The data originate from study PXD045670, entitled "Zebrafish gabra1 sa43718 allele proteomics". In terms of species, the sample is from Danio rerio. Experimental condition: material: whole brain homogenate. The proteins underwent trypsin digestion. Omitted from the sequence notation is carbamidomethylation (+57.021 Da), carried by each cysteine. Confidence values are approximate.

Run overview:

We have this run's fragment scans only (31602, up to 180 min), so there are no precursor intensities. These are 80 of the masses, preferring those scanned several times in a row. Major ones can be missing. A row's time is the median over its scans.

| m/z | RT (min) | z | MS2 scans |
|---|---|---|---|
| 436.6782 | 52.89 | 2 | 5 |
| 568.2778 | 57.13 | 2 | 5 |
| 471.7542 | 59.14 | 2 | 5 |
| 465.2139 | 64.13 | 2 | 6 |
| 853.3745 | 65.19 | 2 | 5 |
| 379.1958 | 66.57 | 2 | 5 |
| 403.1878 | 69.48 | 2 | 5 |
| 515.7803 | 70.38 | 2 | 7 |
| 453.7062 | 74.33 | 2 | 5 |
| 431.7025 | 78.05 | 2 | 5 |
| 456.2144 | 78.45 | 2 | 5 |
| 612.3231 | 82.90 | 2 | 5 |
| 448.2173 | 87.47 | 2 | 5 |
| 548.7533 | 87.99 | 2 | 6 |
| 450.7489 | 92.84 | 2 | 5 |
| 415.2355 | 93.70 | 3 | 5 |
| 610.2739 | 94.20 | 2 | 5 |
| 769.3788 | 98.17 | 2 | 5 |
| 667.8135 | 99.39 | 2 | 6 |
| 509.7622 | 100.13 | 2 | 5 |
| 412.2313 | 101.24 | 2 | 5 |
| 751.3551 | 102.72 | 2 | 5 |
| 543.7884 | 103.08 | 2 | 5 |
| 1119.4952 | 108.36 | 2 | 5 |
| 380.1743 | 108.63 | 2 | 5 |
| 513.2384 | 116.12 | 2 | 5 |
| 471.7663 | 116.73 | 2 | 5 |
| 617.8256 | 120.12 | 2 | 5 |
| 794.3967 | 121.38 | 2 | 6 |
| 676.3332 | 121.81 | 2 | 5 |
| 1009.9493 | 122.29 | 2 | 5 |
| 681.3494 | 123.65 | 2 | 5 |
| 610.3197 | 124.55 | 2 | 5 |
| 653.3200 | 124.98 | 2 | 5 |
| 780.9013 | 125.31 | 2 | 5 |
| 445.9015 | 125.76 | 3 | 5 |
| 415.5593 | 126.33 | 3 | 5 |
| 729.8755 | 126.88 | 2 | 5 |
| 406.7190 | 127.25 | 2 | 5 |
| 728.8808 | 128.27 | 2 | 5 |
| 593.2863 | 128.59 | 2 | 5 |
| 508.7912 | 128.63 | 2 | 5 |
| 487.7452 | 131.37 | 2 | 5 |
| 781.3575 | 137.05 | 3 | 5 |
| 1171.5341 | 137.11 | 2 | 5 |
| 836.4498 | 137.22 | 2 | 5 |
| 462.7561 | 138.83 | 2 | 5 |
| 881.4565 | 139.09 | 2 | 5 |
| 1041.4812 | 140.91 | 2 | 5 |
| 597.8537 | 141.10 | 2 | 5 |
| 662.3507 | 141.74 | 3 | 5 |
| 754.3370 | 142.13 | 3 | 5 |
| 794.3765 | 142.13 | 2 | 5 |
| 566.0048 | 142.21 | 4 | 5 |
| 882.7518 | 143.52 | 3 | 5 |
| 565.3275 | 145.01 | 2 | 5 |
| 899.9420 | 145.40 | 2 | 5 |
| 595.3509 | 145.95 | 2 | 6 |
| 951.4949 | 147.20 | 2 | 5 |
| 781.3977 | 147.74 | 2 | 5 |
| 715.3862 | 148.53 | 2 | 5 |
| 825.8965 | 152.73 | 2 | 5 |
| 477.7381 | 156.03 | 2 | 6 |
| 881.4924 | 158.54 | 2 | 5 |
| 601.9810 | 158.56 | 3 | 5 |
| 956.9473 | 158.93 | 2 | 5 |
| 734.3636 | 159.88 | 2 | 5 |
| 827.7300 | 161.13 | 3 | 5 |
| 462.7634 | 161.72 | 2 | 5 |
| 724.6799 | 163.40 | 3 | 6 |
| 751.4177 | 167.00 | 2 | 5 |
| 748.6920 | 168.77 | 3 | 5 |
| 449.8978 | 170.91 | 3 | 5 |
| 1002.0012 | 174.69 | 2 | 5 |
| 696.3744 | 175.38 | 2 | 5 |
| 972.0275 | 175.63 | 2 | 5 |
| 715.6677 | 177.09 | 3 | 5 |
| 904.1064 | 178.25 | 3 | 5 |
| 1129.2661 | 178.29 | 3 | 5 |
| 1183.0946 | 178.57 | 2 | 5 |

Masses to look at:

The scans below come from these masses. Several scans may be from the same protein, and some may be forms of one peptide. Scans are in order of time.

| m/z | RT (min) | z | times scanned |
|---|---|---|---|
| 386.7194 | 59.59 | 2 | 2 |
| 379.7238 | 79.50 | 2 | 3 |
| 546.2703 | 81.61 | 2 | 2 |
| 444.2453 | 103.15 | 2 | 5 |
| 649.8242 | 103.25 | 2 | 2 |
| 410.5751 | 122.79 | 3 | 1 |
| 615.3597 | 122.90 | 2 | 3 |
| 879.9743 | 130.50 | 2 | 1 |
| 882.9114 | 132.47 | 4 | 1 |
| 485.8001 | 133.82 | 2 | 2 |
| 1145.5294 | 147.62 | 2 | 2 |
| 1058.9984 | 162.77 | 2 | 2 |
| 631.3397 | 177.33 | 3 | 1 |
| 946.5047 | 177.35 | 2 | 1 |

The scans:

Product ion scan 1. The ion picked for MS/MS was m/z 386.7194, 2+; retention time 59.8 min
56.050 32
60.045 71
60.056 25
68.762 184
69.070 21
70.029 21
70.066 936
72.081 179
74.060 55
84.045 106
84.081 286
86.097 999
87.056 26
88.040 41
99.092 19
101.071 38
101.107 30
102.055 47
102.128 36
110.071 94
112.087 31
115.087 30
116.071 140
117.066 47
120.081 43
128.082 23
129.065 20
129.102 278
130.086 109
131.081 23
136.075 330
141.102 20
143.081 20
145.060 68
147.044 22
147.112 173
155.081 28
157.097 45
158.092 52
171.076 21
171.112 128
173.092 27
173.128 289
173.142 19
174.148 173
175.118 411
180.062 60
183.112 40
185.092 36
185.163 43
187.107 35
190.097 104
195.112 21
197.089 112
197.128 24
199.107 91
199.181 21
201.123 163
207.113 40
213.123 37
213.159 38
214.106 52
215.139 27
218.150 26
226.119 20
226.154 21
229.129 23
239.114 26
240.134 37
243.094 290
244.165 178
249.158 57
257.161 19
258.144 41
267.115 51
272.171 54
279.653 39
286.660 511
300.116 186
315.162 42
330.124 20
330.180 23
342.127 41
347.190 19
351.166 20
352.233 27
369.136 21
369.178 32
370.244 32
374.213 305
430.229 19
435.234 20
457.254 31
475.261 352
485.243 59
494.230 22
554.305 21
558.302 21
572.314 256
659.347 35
Interpretation: ISPTGAAR
Reliability: very high
From: Si:dkeyp-113d7.4 protein (krt1-19e, Q1JQ08)
Fragment ions: 86.097 [imm L/I], 70.066 [imm P], 286.660 [y6++], 175.118 [y1], 475.261 [y5], 374.213 [y4], 173.128 [a2], 572.314 [y6], 201.123 [b2], 171.112 [PT-CO internal], 199.107 [PT internal], 60.045 [imm S], 74.060 [imm T], 158.092 [y1-NH3], 157.097 [SP-CO internal], 183.112 [b2-H2O], 101.071 [GA-CO internal], 185.092 [SP internal], 659.347 [y7], 457.254 [y5-H2O], 112.087 [imm R-NH3], 115.087 [AA-CO internal], 330.180 [y7++], 229.129 [y2-NH3], 554.305 [y6-H2O], 143.081 [AA internal], 129.065 [GA internal]

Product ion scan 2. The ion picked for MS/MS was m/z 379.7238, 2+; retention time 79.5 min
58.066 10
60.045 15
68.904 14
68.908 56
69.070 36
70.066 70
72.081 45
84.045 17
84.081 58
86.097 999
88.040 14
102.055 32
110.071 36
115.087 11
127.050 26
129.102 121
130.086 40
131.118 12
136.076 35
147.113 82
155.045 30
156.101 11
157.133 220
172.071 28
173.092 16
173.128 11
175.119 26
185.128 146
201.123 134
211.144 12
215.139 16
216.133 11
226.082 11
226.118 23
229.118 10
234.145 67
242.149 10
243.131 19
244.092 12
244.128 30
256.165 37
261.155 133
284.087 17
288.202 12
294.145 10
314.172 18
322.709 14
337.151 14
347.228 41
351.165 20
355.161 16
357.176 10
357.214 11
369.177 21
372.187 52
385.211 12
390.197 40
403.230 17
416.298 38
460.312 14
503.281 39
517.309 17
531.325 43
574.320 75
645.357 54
Interpretation: IAALENK
Reliability: very high
From: Matrilin-1 (matn1, A5WWJ4)
Fragment ions: 86.097 [imm L/I], 157.133 [a2], 185.128 [b2], 261.155 [y2], 129.102 [y1-H2O], 147.113 [y1], 574.320 [y5], 84.081 [imm K-NH3], 645.357 [y6], 372.187 [y3-H2O], 130.086 [y1-NH3], 390.197 [y3], 503.281 [y4], 256.165 [b3], 102.055 [imm E], 244.128 [y2-NH3], 243.131 [LE internal], 314.172 [ALE internal], 84.045 [imm E-H2O], 215.139 [LE-CO internal], 244.092 [EN internal], 226.082 [EN-H2O internal], 357.176 [LEN internal]

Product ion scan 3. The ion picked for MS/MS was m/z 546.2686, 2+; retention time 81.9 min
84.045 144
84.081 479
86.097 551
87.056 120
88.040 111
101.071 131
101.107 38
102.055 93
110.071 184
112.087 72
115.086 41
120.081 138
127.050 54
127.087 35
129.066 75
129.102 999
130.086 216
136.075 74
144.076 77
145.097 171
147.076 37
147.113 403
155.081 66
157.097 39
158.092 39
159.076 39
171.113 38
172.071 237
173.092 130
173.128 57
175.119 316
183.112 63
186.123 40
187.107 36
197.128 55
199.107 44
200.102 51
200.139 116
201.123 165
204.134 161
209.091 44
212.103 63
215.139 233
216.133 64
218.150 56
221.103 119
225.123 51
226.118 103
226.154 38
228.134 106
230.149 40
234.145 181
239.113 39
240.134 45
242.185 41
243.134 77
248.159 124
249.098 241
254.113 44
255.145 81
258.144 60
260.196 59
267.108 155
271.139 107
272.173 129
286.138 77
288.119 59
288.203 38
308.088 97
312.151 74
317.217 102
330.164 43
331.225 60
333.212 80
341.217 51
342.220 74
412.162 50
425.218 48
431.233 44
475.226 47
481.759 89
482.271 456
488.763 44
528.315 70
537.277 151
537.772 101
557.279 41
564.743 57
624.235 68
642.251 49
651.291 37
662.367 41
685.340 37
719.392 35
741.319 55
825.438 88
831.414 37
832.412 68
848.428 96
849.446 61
Interpretation: EHYETVVSK
Reliability: high
From: Si:dkeyp-113d7.4 protein (krt1-19e, Q1JQ08)
Fragment ions: 129.102 [y1-H2O], 84.081 [imm K-NH3], 147.113 [y1], 249.098 [b2-H2O], 130.086 [y1-NH3], 110.071 [imm H], 234.145 [y2], 267.108 [b2], 84.045 [imm E-H2O], 102.055 [a1], 825.438 [y7], 333.212 [y3], 136.075 [imm Y], 216.133 [y2-H2O], 741.319 [b6-H2O], 412.162 [b3-H2O], 642.251 [b5-H2O], 330.164 [ETV internal], 662.367 [y6], 239.113 [a2], 101.107 [imm K]

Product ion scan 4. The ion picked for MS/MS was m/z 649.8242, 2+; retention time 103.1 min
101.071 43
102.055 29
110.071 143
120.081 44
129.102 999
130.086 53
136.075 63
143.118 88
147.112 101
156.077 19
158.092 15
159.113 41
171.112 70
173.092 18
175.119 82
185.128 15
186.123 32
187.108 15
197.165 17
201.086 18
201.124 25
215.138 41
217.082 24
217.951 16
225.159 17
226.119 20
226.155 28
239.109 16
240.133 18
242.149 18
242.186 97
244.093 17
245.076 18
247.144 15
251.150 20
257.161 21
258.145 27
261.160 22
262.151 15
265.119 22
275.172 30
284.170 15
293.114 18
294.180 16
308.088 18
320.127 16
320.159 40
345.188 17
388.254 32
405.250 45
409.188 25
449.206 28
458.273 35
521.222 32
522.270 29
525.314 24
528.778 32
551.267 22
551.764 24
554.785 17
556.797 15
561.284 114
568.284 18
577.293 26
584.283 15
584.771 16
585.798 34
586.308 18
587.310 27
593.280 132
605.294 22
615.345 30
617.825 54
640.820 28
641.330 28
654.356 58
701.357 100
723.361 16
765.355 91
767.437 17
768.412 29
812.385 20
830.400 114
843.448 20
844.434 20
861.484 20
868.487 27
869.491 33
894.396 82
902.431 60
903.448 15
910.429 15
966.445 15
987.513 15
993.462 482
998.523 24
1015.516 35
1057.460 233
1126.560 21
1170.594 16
Interpretation: IKYENELSM(ox)R
Reliability: very high
From: Si:dkeyp-113d7.4 protein (krt1-19e, Q1JQ08)
Fragment ions: 993.462 [y8-CH4SO], 1057.460 [y8], 593.280 [y9++], 830.400 [y7-CH4SO], 561.284 [y9-CH4SO++], 701.357 [y6-CH4SO], 242.186 [b2], 765.355 [y6], 175.119 [y1], 894.396 [y7], 136.075 [imm Y], 617.825 [parent-CH4SO++], 405.250 [b3], 458.273 [y4-CH4SO], 522.270 [y4], 102.055 [imm E], 640.820 [parent-H2O++], 587.310 [y5-CH4SO], 409.188 [y3], 345.188 [y3-CH4SO], 225.159 [b2-NH3], 584.771 [y9-NH3++], 158.092 [y1-NH3]

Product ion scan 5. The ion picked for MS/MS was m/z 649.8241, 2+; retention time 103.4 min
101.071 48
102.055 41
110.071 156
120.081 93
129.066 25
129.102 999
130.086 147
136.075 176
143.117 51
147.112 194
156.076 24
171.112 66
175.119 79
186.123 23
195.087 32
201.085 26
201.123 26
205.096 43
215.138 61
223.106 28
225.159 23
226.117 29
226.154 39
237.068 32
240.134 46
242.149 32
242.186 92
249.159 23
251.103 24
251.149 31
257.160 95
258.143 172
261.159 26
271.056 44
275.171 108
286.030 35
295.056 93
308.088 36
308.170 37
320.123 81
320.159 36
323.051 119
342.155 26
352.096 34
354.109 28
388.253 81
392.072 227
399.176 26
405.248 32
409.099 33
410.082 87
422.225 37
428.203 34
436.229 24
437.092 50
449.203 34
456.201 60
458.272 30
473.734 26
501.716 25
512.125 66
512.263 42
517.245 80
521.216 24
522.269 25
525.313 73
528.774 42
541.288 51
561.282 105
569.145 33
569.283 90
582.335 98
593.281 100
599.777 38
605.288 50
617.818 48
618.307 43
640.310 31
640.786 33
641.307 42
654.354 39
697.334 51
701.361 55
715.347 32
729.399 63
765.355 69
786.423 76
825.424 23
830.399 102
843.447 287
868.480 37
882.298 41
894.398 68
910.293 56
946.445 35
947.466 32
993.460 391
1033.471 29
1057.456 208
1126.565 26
Same precursor as scan 4 and at about the same time. Shared peaks include scan 4's b2, b3, y1, y4, y6, y7, y8 and y9++.
Interpretation: IKYENELSM(ox)R
Reliability: high
From: Si:dkeyp-113d7.4 protein (krt1-19e, Q1JQ08)
Fragment ions: 993.460 [y8-CH4SO], 1057.456 [y8], 136.075 [imm Y], 561.282 [y9-CH4SO++], 830.399 [y7-CH4SO], 593.281 [y9++], 242.186 [b2], 175.119 [y1], 765.355 [y6], 894.398 [y7], 701.361 [y6-CH4SO], 641.307 [parent-NH3++], 102.055 [imm E], 405.248 [b3], 458.272 [y4-CH4SO], 522.269 [y4], 225.159 [b2-NH3]

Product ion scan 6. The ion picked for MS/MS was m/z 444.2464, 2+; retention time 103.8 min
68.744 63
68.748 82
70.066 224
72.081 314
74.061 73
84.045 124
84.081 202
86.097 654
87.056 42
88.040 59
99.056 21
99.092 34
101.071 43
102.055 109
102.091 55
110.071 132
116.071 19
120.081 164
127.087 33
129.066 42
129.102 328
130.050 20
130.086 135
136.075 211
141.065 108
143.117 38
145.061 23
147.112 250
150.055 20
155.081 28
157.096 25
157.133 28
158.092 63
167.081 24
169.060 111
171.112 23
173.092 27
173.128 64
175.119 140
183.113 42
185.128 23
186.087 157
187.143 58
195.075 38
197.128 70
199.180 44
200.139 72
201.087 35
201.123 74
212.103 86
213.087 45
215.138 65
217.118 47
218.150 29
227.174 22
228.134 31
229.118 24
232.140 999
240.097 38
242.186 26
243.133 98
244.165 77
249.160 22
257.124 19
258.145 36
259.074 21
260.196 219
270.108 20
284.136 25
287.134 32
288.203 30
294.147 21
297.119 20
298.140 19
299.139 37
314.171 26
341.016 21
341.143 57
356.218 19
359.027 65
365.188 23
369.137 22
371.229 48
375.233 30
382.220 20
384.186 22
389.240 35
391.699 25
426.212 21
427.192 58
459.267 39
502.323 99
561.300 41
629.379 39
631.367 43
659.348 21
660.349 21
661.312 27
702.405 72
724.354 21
Interpretation: ANAELELK
Reliability: very high
From: Si:dkeyp-113d7.4 protein (krt1-19e, Q1JQ08)
Fragment ions: 86.097 [imm L/I], 129.102 [y1-H2O], 147.112 [y1], 260.196 [y2], 84.081 [imm K-NH3], 186.087 [b2], 130.086 [y1-NH3], 84.045 [imm E-H2O], 169.060 [b2-NH3], 102.055 [imm E], 502.323 [y4], 702.405 [y6], 158.092 [a2], 371.229 [y3-H2O], 631.367 [y5], 87.056 [imm N], 240.097 [b3-NH3], 389.240 [y3], 314.171 [AEL internal], 242.186 [y2-H2O], 369.137 [b4-NH3], 724.354 [b7-NH3], 356.218 [LEL internal], 257.124 [b3]

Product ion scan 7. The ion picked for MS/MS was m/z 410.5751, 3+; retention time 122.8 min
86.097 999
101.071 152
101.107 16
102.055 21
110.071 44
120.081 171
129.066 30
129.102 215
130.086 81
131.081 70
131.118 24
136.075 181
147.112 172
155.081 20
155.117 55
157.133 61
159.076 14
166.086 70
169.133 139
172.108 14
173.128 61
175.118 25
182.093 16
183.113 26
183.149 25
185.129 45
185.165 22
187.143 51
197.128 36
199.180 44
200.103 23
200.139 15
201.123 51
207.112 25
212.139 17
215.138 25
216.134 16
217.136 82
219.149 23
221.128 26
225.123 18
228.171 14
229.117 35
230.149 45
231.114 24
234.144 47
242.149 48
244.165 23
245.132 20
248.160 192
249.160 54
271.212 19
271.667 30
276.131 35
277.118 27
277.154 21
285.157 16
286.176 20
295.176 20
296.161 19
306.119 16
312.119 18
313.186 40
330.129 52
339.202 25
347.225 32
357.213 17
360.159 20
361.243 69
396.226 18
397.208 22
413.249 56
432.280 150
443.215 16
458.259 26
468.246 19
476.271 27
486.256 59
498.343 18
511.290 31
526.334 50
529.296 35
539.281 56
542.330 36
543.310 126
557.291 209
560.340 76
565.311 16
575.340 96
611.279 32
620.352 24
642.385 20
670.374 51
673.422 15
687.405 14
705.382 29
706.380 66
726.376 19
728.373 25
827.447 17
Interpretation: KVEEALQALTK
Reliability: very high
From: Matrilin-1 (matn1, A5WWJ4)
Fragment ions: 86.097 [imm L/I], 129.102 [y1-H2O], 557.291 [b5], 248.160 [y2], 147.112 [y1], 101.071 [imm Q], 432.280 [y4], 543.310 [y5-NH3], 130.086 [y1-NH3], 560.340 [y5], 361.243 [y3], 157.133 [AL-CO internal], 486.256 [b4], 539.281 [b5-H2O], 330.129 [EEA internal], 187.143 [LT-CO internal], 201.123 [VE-CO internal], 670.374 [b6], 242.149 [LQ internal], 230.149 [y2-H2O], 185.129 [AL internal], 313.186 [ALQ internal], 197.128 [LT-H2O internal], 542.330 [y5-H2O], 229.117 [VE internal], 529.296 [a5], 271.667 [y5-H2O++], 458.259 [a4], 215.138 [LT internal], 339.202 [b3-H2O], 200.103 [QA internal], 102.055 [imm E], 286.176 [ALT internal], 468.246 [b4-H2O], 312.119 [EEA-H2O internal], 357.213 [b3], 443.215 [EEAL internal], 101.107 [a1], 673.422 [y6], 228.171 [b2], 172.108 [QA-CO internal]

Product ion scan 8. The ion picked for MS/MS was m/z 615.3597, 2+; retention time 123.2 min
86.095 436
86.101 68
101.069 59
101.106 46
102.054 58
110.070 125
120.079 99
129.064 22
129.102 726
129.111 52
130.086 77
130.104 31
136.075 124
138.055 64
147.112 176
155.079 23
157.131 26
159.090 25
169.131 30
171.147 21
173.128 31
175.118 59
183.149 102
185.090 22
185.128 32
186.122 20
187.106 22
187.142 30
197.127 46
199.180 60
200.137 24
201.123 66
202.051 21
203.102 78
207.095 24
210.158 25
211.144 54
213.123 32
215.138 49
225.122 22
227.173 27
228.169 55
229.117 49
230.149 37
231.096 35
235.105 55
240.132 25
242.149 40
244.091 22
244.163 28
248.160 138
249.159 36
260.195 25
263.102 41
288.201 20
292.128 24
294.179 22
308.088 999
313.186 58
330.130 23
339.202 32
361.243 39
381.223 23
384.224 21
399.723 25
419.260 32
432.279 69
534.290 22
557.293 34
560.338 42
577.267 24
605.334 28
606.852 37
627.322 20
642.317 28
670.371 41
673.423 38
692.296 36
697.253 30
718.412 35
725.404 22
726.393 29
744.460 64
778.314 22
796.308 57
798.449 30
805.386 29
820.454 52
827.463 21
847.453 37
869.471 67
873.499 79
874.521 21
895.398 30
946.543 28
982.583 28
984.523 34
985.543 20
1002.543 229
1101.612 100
Same neutral mass as scan 7, in a different charge state and at about the same time. The peaks in common include that scan's b5, b6, y1, y2, y3, y4, y5 and y6.
Interpretation: KVEEALQALTK
Reliability: very high
From: Matrilin-1 (matn1, A5WWJ4)
Fragment ions: 129.102 [y1-H2O], 86.095 [imm L/I], 1002.543 [y9], 147.112 [y1], 248.160 [y2], 1101.612 [y10], 873.499 [y8], 130.086 [y1-NH3], 432.279 [y4], 869.471 [b8], 744.460 [y7], 101.069 [imm Q], 313.186 [ALQ internal], 102.054 [imm E], 228.169 [b2], 211.144 [b2-NH3], 101.106 [a1], 560.338 [y5], 670.371 [b6], 361.243 [y3], 673.423 [y6], 230.149 [y2-H2O], 984.523 [y9-H2O], 557.293 [b5], 339.202 [b3-H2O], 130.104 [y1-H2O isotope], 399.723 [b7++], 210.158 [b2-H2O], 330.130 [EEA internal], 384.224 [ALQA internal]

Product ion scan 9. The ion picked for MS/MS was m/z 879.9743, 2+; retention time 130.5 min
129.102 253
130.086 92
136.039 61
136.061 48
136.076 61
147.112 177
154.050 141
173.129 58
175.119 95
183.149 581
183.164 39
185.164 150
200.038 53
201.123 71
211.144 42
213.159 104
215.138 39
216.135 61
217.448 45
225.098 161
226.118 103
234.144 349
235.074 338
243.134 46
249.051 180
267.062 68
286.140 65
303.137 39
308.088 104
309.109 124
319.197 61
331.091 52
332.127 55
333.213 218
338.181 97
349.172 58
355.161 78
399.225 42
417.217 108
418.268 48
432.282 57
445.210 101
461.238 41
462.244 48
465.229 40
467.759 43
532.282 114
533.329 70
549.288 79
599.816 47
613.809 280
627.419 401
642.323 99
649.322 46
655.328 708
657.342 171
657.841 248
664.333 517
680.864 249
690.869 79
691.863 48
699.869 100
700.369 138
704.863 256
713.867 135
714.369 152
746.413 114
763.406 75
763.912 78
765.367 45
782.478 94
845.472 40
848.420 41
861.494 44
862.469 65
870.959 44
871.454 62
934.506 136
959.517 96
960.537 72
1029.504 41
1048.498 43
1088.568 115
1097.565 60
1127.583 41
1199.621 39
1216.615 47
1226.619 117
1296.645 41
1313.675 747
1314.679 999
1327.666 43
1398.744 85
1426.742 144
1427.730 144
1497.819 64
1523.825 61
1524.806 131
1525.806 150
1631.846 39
Compared with scan 3, the neutral mass is about 667.41 Da heavier. Recurring here: that scan's y1, y2 and y3. Shifted by that mass: scan 3's b2 to 934.506 (b8 here).
Interpretation: VLADIREHYETVVSK
Reliability: very high
From: Si:dkeyp-113d7.4 protein (krt1-19e, Q1JQ08)
Fragment ions: 655.328 [b11-H2O++], 664.333 [b11++], 234.144 [y2], 613.809 [b10++], 704.863 [b12-H2O++], 129.102 [y1-H2O], 680.864 [y11++], 333.213 [y3], 147.112 [y1], 714.369 [b12++ isotope], 1525.806 [b13], 185.164 [a2], 1426.742 [b12], 934.506 [b8], 713.867 [b12++], 1226.619 [b10], 213.159 [b2], 130.086 [y1-NH3], 1398.744 [a12], 549.288 [b9++], 763.912 [b13++ isotope], 763.406 [b13++], 533.329 [y5], 871.454 [parent-NH3++], 136.076 [imm Y], 216.135 [y2-H2O], 1097.565 [b9], 432.282 [y4], 870.959 [parent-H2O++], 1327.666 [b11], 467.759 [b8++], 399.225 [b4]

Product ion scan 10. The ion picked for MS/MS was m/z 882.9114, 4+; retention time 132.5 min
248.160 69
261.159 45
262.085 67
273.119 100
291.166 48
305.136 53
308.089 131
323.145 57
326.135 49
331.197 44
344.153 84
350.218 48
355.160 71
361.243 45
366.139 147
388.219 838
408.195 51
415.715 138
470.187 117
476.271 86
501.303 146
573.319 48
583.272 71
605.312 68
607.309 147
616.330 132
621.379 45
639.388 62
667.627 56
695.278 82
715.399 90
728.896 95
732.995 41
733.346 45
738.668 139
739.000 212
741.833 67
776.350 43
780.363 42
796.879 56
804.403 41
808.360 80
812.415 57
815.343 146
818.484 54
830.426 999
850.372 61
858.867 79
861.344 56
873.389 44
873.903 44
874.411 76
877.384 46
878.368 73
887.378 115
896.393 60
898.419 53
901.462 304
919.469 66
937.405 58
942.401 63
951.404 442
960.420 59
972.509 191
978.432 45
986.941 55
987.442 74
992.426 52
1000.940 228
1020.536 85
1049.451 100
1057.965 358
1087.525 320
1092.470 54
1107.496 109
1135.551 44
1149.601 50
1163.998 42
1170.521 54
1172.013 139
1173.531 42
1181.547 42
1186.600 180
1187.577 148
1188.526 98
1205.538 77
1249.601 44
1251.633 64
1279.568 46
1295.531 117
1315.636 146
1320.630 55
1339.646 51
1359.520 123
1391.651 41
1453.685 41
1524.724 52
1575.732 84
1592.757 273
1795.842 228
Interpretation: ANHQEDLSTSRDQM(ox)SGQVNVEVDAAPQEDLTK
Reliability: very high
From: Si:dkeyp-113d7.4 protein (krt1-19e, Q1JQ08)
Fragment ions: 830.426 [y7], 951.404 [b17++], 1057.965 [b19++], 1087.525 [y10], 901.462 [y8], 1000.940 [b18++], 739.000 [b20+++ isotope], 972.509 [y9], 1186.600 [y11], 815.343 [b14++], 1315.636 [y12], 1172.013 [b21++], 738.668 [b20+++], 415.715 [y7++], 470.187 [PQED internal], 887.378 [b16++], 1107.496 [b20++], 1049.451 [b19-NH3++], 273.119 [SGQ internal], 476.271 [y4], 695.278 [b6], 808.360 [b7], 858.867 [b15++], 878.368 [b8-NH3], 355.160 [PQE internal], 583.272 [PQEDL internal], 248.160 [y2], 605.312 [y5], 741.833 [b13++], 942.401 [b17-H2O++], 323.145 [b3], 812.415 [y7-H2O], 667.627 [b18+++], 305.136 [b3-H2O], 992.426 [b18-NH3++], 877.384 [b8-H2O], 978.432 [b9-H2O], 361.243 [y3], 780.363 [a7]

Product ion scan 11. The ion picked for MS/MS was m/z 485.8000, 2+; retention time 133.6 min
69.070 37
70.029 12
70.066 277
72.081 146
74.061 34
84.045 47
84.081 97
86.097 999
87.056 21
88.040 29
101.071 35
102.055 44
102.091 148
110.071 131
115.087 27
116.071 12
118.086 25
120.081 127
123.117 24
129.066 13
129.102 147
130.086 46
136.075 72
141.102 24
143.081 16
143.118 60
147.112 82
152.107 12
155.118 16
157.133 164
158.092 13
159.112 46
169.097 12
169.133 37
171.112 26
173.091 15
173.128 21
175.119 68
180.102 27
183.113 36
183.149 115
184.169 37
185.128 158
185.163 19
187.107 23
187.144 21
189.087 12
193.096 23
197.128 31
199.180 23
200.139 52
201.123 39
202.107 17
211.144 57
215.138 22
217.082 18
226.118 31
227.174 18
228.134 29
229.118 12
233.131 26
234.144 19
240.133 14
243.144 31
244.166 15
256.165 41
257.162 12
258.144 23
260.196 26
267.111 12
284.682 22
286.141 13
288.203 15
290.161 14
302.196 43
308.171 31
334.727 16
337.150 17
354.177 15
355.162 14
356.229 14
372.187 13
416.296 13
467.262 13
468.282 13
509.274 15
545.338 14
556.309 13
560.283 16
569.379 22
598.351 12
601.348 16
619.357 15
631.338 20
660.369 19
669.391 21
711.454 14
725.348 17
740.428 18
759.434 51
Interpretation: IAALENKIV
Reliability: high
From: Matrilin-1 (matn1, A5WWJ4)
Fragment ions: 86.097 [imm L/I], 157.133 [a2], 185.128 [b2], 72.081 [imm V], 84.081 [imm K-NH3], 84.045 [imm E-H2O], 102.055 [imm E], 256.165 [b3], 118.086 [y1], 87.056 [imm N], 740.428 [b7], 354.177 [ENK-H2O internal], 356.229 [NKI internal], 372.187 [ENK internal]

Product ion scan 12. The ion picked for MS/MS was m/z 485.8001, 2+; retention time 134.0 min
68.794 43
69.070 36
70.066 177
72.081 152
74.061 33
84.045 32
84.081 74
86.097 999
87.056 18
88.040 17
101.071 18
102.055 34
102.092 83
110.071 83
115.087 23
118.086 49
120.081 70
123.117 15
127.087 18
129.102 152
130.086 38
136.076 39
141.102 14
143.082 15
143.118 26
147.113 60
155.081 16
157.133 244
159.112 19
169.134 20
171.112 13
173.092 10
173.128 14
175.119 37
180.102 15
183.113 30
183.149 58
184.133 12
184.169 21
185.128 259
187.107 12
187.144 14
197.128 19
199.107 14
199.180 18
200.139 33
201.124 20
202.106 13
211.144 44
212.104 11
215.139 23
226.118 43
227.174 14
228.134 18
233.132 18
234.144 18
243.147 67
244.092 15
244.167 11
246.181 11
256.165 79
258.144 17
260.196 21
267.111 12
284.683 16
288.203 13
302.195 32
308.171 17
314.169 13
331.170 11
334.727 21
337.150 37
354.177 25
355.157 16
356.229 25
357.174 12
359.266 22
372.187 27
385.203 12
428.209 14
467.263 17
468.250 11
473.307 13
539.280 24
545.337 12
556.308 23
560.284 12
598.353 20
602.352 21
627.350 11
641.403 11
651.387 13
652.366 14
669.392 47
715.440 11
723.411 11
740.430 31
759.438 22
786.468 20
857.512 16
The same precursor as scan 11 and at about the same time. Recurring here: scan 11's b2, b3, b7 and y1.
Interpretation: IAALENKIV
Reliability: very high
From: Matrilin-1 (matn1, A5WWJ4)
Fragment ions: 86.097 [imm L/I], 185.128 [b2], 157.133 [a2], 72.081 [imm V], 256.165 [b3], 84.081 [imm K-NH3], 243.147 [NK internal], 118.086 [y1], 102.055 [imm E], 84.045 [imm E-H2O], 740.430 [b7], 372.187 [ENK internal], 354.177 [ENK-H2O internal], 356.229 [NKI internal], 115.087 [AA-CO internal], 359.266 [y3], 602.352 [y5], 786.468 [y7], 87.056 [imm N], 857.512 [y8], 244.092 [EN internal], 143.082 [AA internal], 473.307 [y4], 314.169 [ALE internal], 357.174 [LEN internal], 715.440 [y6], 723.411 [b7-NH3]

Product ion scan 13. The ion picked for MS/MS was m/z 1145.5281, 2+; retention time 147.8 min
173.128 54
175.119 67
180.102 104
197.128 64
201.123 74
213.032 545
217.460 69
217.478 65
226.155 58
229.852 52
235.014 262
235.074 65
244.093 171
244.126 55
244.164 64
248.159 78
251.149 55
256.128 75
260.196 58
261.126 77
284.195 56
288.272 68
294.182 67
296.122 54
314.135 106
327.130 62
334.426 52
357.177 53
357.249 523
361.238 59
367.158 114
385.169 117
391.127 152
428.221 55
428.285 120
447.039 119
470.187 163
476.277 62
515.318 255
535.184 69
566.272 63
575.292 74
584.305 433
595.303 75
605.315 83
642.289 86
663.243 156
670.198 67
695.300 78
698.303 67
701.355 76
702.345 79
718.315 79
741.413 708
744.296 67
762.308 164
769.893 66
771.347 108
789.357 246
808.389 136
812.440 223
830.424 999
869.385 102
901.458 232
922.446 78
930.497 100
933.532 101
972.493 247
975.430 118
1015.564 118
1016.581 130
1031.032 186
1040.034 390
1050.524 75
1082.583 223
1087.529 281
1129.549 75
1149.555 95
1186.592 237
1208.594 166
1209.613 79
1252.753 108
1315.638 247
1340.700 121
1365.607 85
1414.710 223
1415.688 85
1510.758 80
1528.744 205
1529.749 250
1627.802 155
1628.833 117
Compared with scan 10, the neutral mass is about 1238.57 Da lighter. The peaks in common include scan 10's y4, y5, y7, y8, y9, y10, y11 and y12.
Interpretation: DQM(ox)SGQVNVEVDAAPQEDLTK
Reliability: very high
From: Si:dkeyp-113d7.4 protein (krt1-19e, Q1JQ08)
Fragment ions: 830.424 [y7], 1087.529 [y10], 1529.749 [y14 isotope], 1315.638 [y12], 972.493 [y9], 1186.592 [y11], 901.458 [y8], 1414.710 [y13], 1528.744 [y14], 244.093 [b2], 762.308 [b7], 470.187 [PQED internal], 663.243 [b6], 1627.802 [y15], 391.127 [b3], 975.430 [b9], 605.315 [y5], 1510.758 [y14-H2O], 248.159 [y2], 535.184 [b5], 744.296 [b7-H2O], 327.130 [b3-CH4SO], 476.277 [y4], 361.238 [y3], 357.177 [VDAA internal]

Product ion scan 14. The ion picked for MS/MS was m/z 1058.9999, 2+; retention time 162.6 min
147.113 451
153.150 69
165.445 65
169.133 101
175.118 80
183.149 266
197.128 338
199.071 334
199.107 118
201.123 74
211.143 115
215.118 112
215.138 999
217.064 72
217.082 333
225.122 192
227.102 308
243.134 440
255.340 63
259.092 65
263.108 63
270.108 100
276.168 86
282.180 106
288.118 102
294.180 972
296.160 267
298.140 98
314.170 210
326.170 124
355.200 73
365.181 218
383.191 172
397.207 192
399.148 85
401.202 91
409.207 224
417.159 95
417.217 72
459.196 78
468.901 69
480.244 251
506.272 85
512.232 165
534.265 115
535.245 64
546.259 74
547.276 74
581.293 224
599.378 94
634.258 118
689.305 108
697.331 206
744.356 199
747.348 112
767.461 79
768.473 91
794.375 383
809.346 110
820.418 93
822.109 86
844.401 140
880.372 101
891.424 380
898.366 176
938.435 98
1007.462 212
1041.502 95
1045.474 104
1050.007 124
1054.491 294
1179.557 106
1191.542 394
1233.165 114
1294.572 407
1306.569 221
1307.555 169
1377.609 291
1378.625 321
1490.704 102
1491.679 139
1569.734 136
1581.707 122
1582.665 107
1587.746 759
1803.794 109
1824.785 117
Interpretation: EIASEPIADHYFYTADFK
Reliability: very high
From: Matrilin-1 (matn1, A5WWJ4)
Fragment ions: 215.138 [a2], 294.180 [y2], 1587.746 [y13], 147.113 [y1], 243.134 [b2], 1191.542 [y9], 794.375 [y13++], 891.424 [y7], 199.071 [SE-H2O internal], 217.082 [SE internal], 227.102 [EP internal], 1054.491 [y8], 1377.609 [y11], 296.160 [b3-H2O], 183.149 [PI-CO internal], 480.244 [y4], 581.293 [y5], 409.207 [y3], 1306.569 [y10], 314.170 [b3], 697.331 [PIADHY internal], 744.356 [y6], 225.122 [b2-H2O], 397.207 [PIAD internal], 383.191 [b4-H2O], 512.232 [b5-H2O], 1569.734 [y13-H2O], 199.107 [EP-CO internal], 211.143 [PI internal], 534.265 [PIADH internal], 689.305 [y11++], 282.180 [PIA internal], 288.118 [ASE internal], 1490.704 [y12], 270.108 [ASE-H2O internal], 401.202 [b4], 276.168 [y2-H2O]

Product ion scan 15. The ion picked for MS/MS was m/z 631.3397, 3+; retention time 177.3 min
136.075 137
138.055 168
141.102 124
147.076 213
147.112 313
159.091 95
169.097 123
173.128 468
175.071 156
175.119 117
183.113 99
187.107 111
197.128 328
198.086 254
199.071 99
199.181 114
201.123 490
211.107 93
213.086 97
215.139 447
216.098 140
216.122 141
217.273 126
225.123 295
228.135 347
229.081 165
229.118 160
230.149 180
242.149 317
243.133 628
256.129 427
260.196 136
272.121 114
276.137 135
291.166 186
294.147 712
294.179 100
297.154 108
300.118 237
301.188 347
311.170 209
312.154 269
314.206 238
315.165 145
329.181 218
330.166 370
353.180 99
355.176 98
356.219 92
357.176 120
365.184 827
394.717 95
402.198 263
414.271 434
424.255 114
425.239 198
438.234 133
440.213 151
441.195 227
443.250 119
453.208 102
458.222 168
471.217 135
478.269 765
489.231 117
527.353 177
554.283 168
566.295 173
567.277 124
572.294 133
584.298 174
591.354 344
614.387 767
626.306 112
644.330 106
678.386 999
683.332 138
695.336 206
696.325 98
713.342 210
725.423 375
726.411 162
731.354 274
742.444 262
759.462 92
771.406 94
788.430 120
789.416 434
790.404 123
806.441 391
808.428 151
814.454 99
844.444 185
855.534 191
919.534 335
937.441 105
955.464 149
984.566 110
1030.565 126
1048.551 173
Interpretation: SSVQSLEIELQSLLAM(ox)K
Reliability: very high
From: Si:dkeyp-113d7.4 protein (krt1-19e, Q1JQ08)
Fragment ions: 678.386 [y6], 365.184 [y3], 614.387 [y6-CH4SO], 478.269 [y4], 294.147 [y2], 789.416 [y7-NH3], 414.271 [y4-CH4SO], 256.129 [b3-H2O], 806.441 [y7], 330.166 [SLE internal], 301.188 [y3-CH4SO], 591.354 [y5], 919.534 [y8], 147.112 [y1], 731.354 [b7], 312.154 [SLE-H2O internal], 402.198 [b4], 742.444 [y7-CH4SO], 314.206 [SLL internal], 329.181 [QSL internal], 147.076 [a2], 713.342 [b7-H2O], 311.170 [QSL-H2O internal], 855.534 [y8-CH4SO], 844.444 [b8], 230.149 [y2-CH4SO], 527.353 [y5-CH4SO], 584.298 [b6-H2O], 458.222 [QSLE internal], 175.071 [b2], 955.464 [b9-H2O], 315.165 [SVQ internal], 276.137 [y2-H2O], 471.217 [b5-H2O], 1030.565 [y9-H2O], 788.430 [y7-H2O], 443.250 [SLEI internal], 489.231 [b5], 984.566 [y9-CH4SO], 297.154 [SVQ-H2O internal], 394.717 [y7-H2O++], 356.219 [LEI internal]

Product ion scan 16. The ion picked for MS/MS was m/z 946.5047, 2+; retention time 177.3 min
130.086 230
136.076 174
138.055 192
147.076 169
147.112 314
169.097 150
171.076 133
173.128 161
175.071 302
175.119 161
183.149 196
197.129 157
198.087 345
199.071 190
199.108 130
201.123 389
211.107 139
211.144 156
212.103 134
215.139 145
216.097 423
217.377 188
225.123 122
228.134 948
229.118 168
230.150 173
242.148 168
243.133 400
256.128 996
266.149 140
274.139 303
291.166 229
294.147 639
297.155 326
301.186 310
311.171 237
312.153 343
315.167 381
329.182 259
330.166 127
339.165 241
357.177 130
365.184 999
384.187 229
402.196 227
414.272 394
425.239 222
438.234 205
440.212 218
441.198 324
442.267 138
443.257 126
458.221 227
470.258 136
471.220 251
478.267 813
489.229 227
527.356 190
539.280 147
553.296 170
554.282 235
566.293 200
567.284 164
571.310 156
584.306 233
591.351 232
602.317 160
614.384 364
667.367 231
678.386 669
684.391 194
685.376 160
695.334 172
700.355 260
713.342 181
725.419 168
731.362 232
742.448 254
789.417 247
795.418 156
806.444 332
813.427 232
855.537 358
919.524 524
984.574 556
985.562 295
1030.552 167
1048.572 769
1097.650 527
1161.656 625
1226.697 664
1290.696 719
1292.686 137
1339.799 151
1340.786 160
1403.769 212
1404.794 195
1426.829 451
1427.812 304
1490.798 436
Same neutral mass as scan 15, in a different charge state and at about the same time. Shared peaks include scan 15's y1, y2, y3, y4, y5, y6, y7 and y8.
Interpretation: SSVQSLEIELQSLLAM(ox)K
Reliability: very high
From: Si:dkeyp-113d7.4 protein (krt1-19e, Q1JQ08)
Fragment ions: 365.184 [y3], 256.128 [b3-H2O], 478.267 [y4], 1048.572 [y9], 1290.696 [y11], 678.386 [y6], 1226.697 [y11-CH4SO], 294.147 [y2], 1161.656 [y10], 984.574 [y9-CH4SO], 1097.650 [y10-CH4SO], 919.524 [y8], 1490.798 [y13], 414.272 [y4-CH4SO], 315.167 [SVQ internal], 614.384 [y6-CH4SO], 312.153 [SLE-H2O internal], 806.444 [y7], 297.155 [SVQ-H2O internal], 147.112 [y1], 301.186 [y3-CH4SO], 274.139 [b3], 175.071 [b2], 329.182 [QSL internal], 742.448 [y7-CH4SO], 471.220 [b5-H2O], 789.417 [y7-NH3], 311.171 [QSL-H2O internal], 584.306 [b6-H2O], 731.362 [b7], 591.351 [y5], 130.086 [y1-NH3], 384.187 [b4-H2O], 458.221 [QSLE internal], 402.196 [b4], 489.229 [b5], 1403.769 [y12], 527.356 [y5-CH4SO], 713.342 [b7-H2O], 230.150 [y2-CH4SO], 147.076 [a2], 1030.552 [y9-H2O], 602.317 [b6], 442.267 [LQSL internal], 330.166 [SLE internal]

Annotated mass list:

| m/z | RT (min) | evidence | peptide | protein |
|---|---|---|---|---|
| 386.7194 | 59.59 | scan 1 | ISPTGAAR | krt1-19e |
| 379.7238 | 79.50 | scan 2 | IAALENK | matn1 |
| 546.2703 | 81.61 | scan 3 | EHYETVVSK | krt1-19e |
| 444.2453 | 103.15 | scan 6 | ANAELELK | krt1-19e |
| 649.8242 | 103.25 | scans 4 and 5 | IKYENELSM(ox)R | krt1-19e |
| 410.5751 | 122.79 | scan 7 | KVEEALQALTK | matn1 |
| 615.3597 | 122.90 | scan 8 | KVEEALQALTK | matn1 |
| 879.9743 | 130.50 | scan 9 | VLADIREHYETVVSK | krt1-19e |
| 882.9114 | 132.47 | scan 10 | ANHQEDLSTSRDQM(ox)SGQVNVEVDAAPQEDLTK | krt1-19e |
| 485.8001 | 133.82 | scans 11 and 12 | IAALENKIV | matn1 |
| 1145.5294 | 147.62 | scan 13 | DQM(ox)SGQVNVEVDAAPQEDLTK | krt1-19e |
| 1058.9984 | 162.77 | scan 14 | EIASEPIADHYFYTADFK | matn1 |
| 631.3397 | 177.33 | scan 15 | SSVQSLEIELQSLLAM(ox)K | krt1-19e |
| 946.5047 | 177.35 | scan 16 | SSVQSLEIELQSLLAM(ox)K | krt1-19e |

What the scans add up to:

- Scans 1, 3, 4, 5, 6, 9, 10, 13, 15 and 16: 8 peptides of Si:dkeyp-113d7.4 protein (krt1-19e, Q1JQ08). These scans cover residues 153-160, 169-176, 218-227, 267-313 and 352-368 of its 488 residues.
- Scans 2, 7, 8, 11, 12 and 14: 4 peptides of Matrilin-1 (matn1, A5WWJ4). These scans cover residues 414-431, 462-472 and 481-489 of its 489 residues.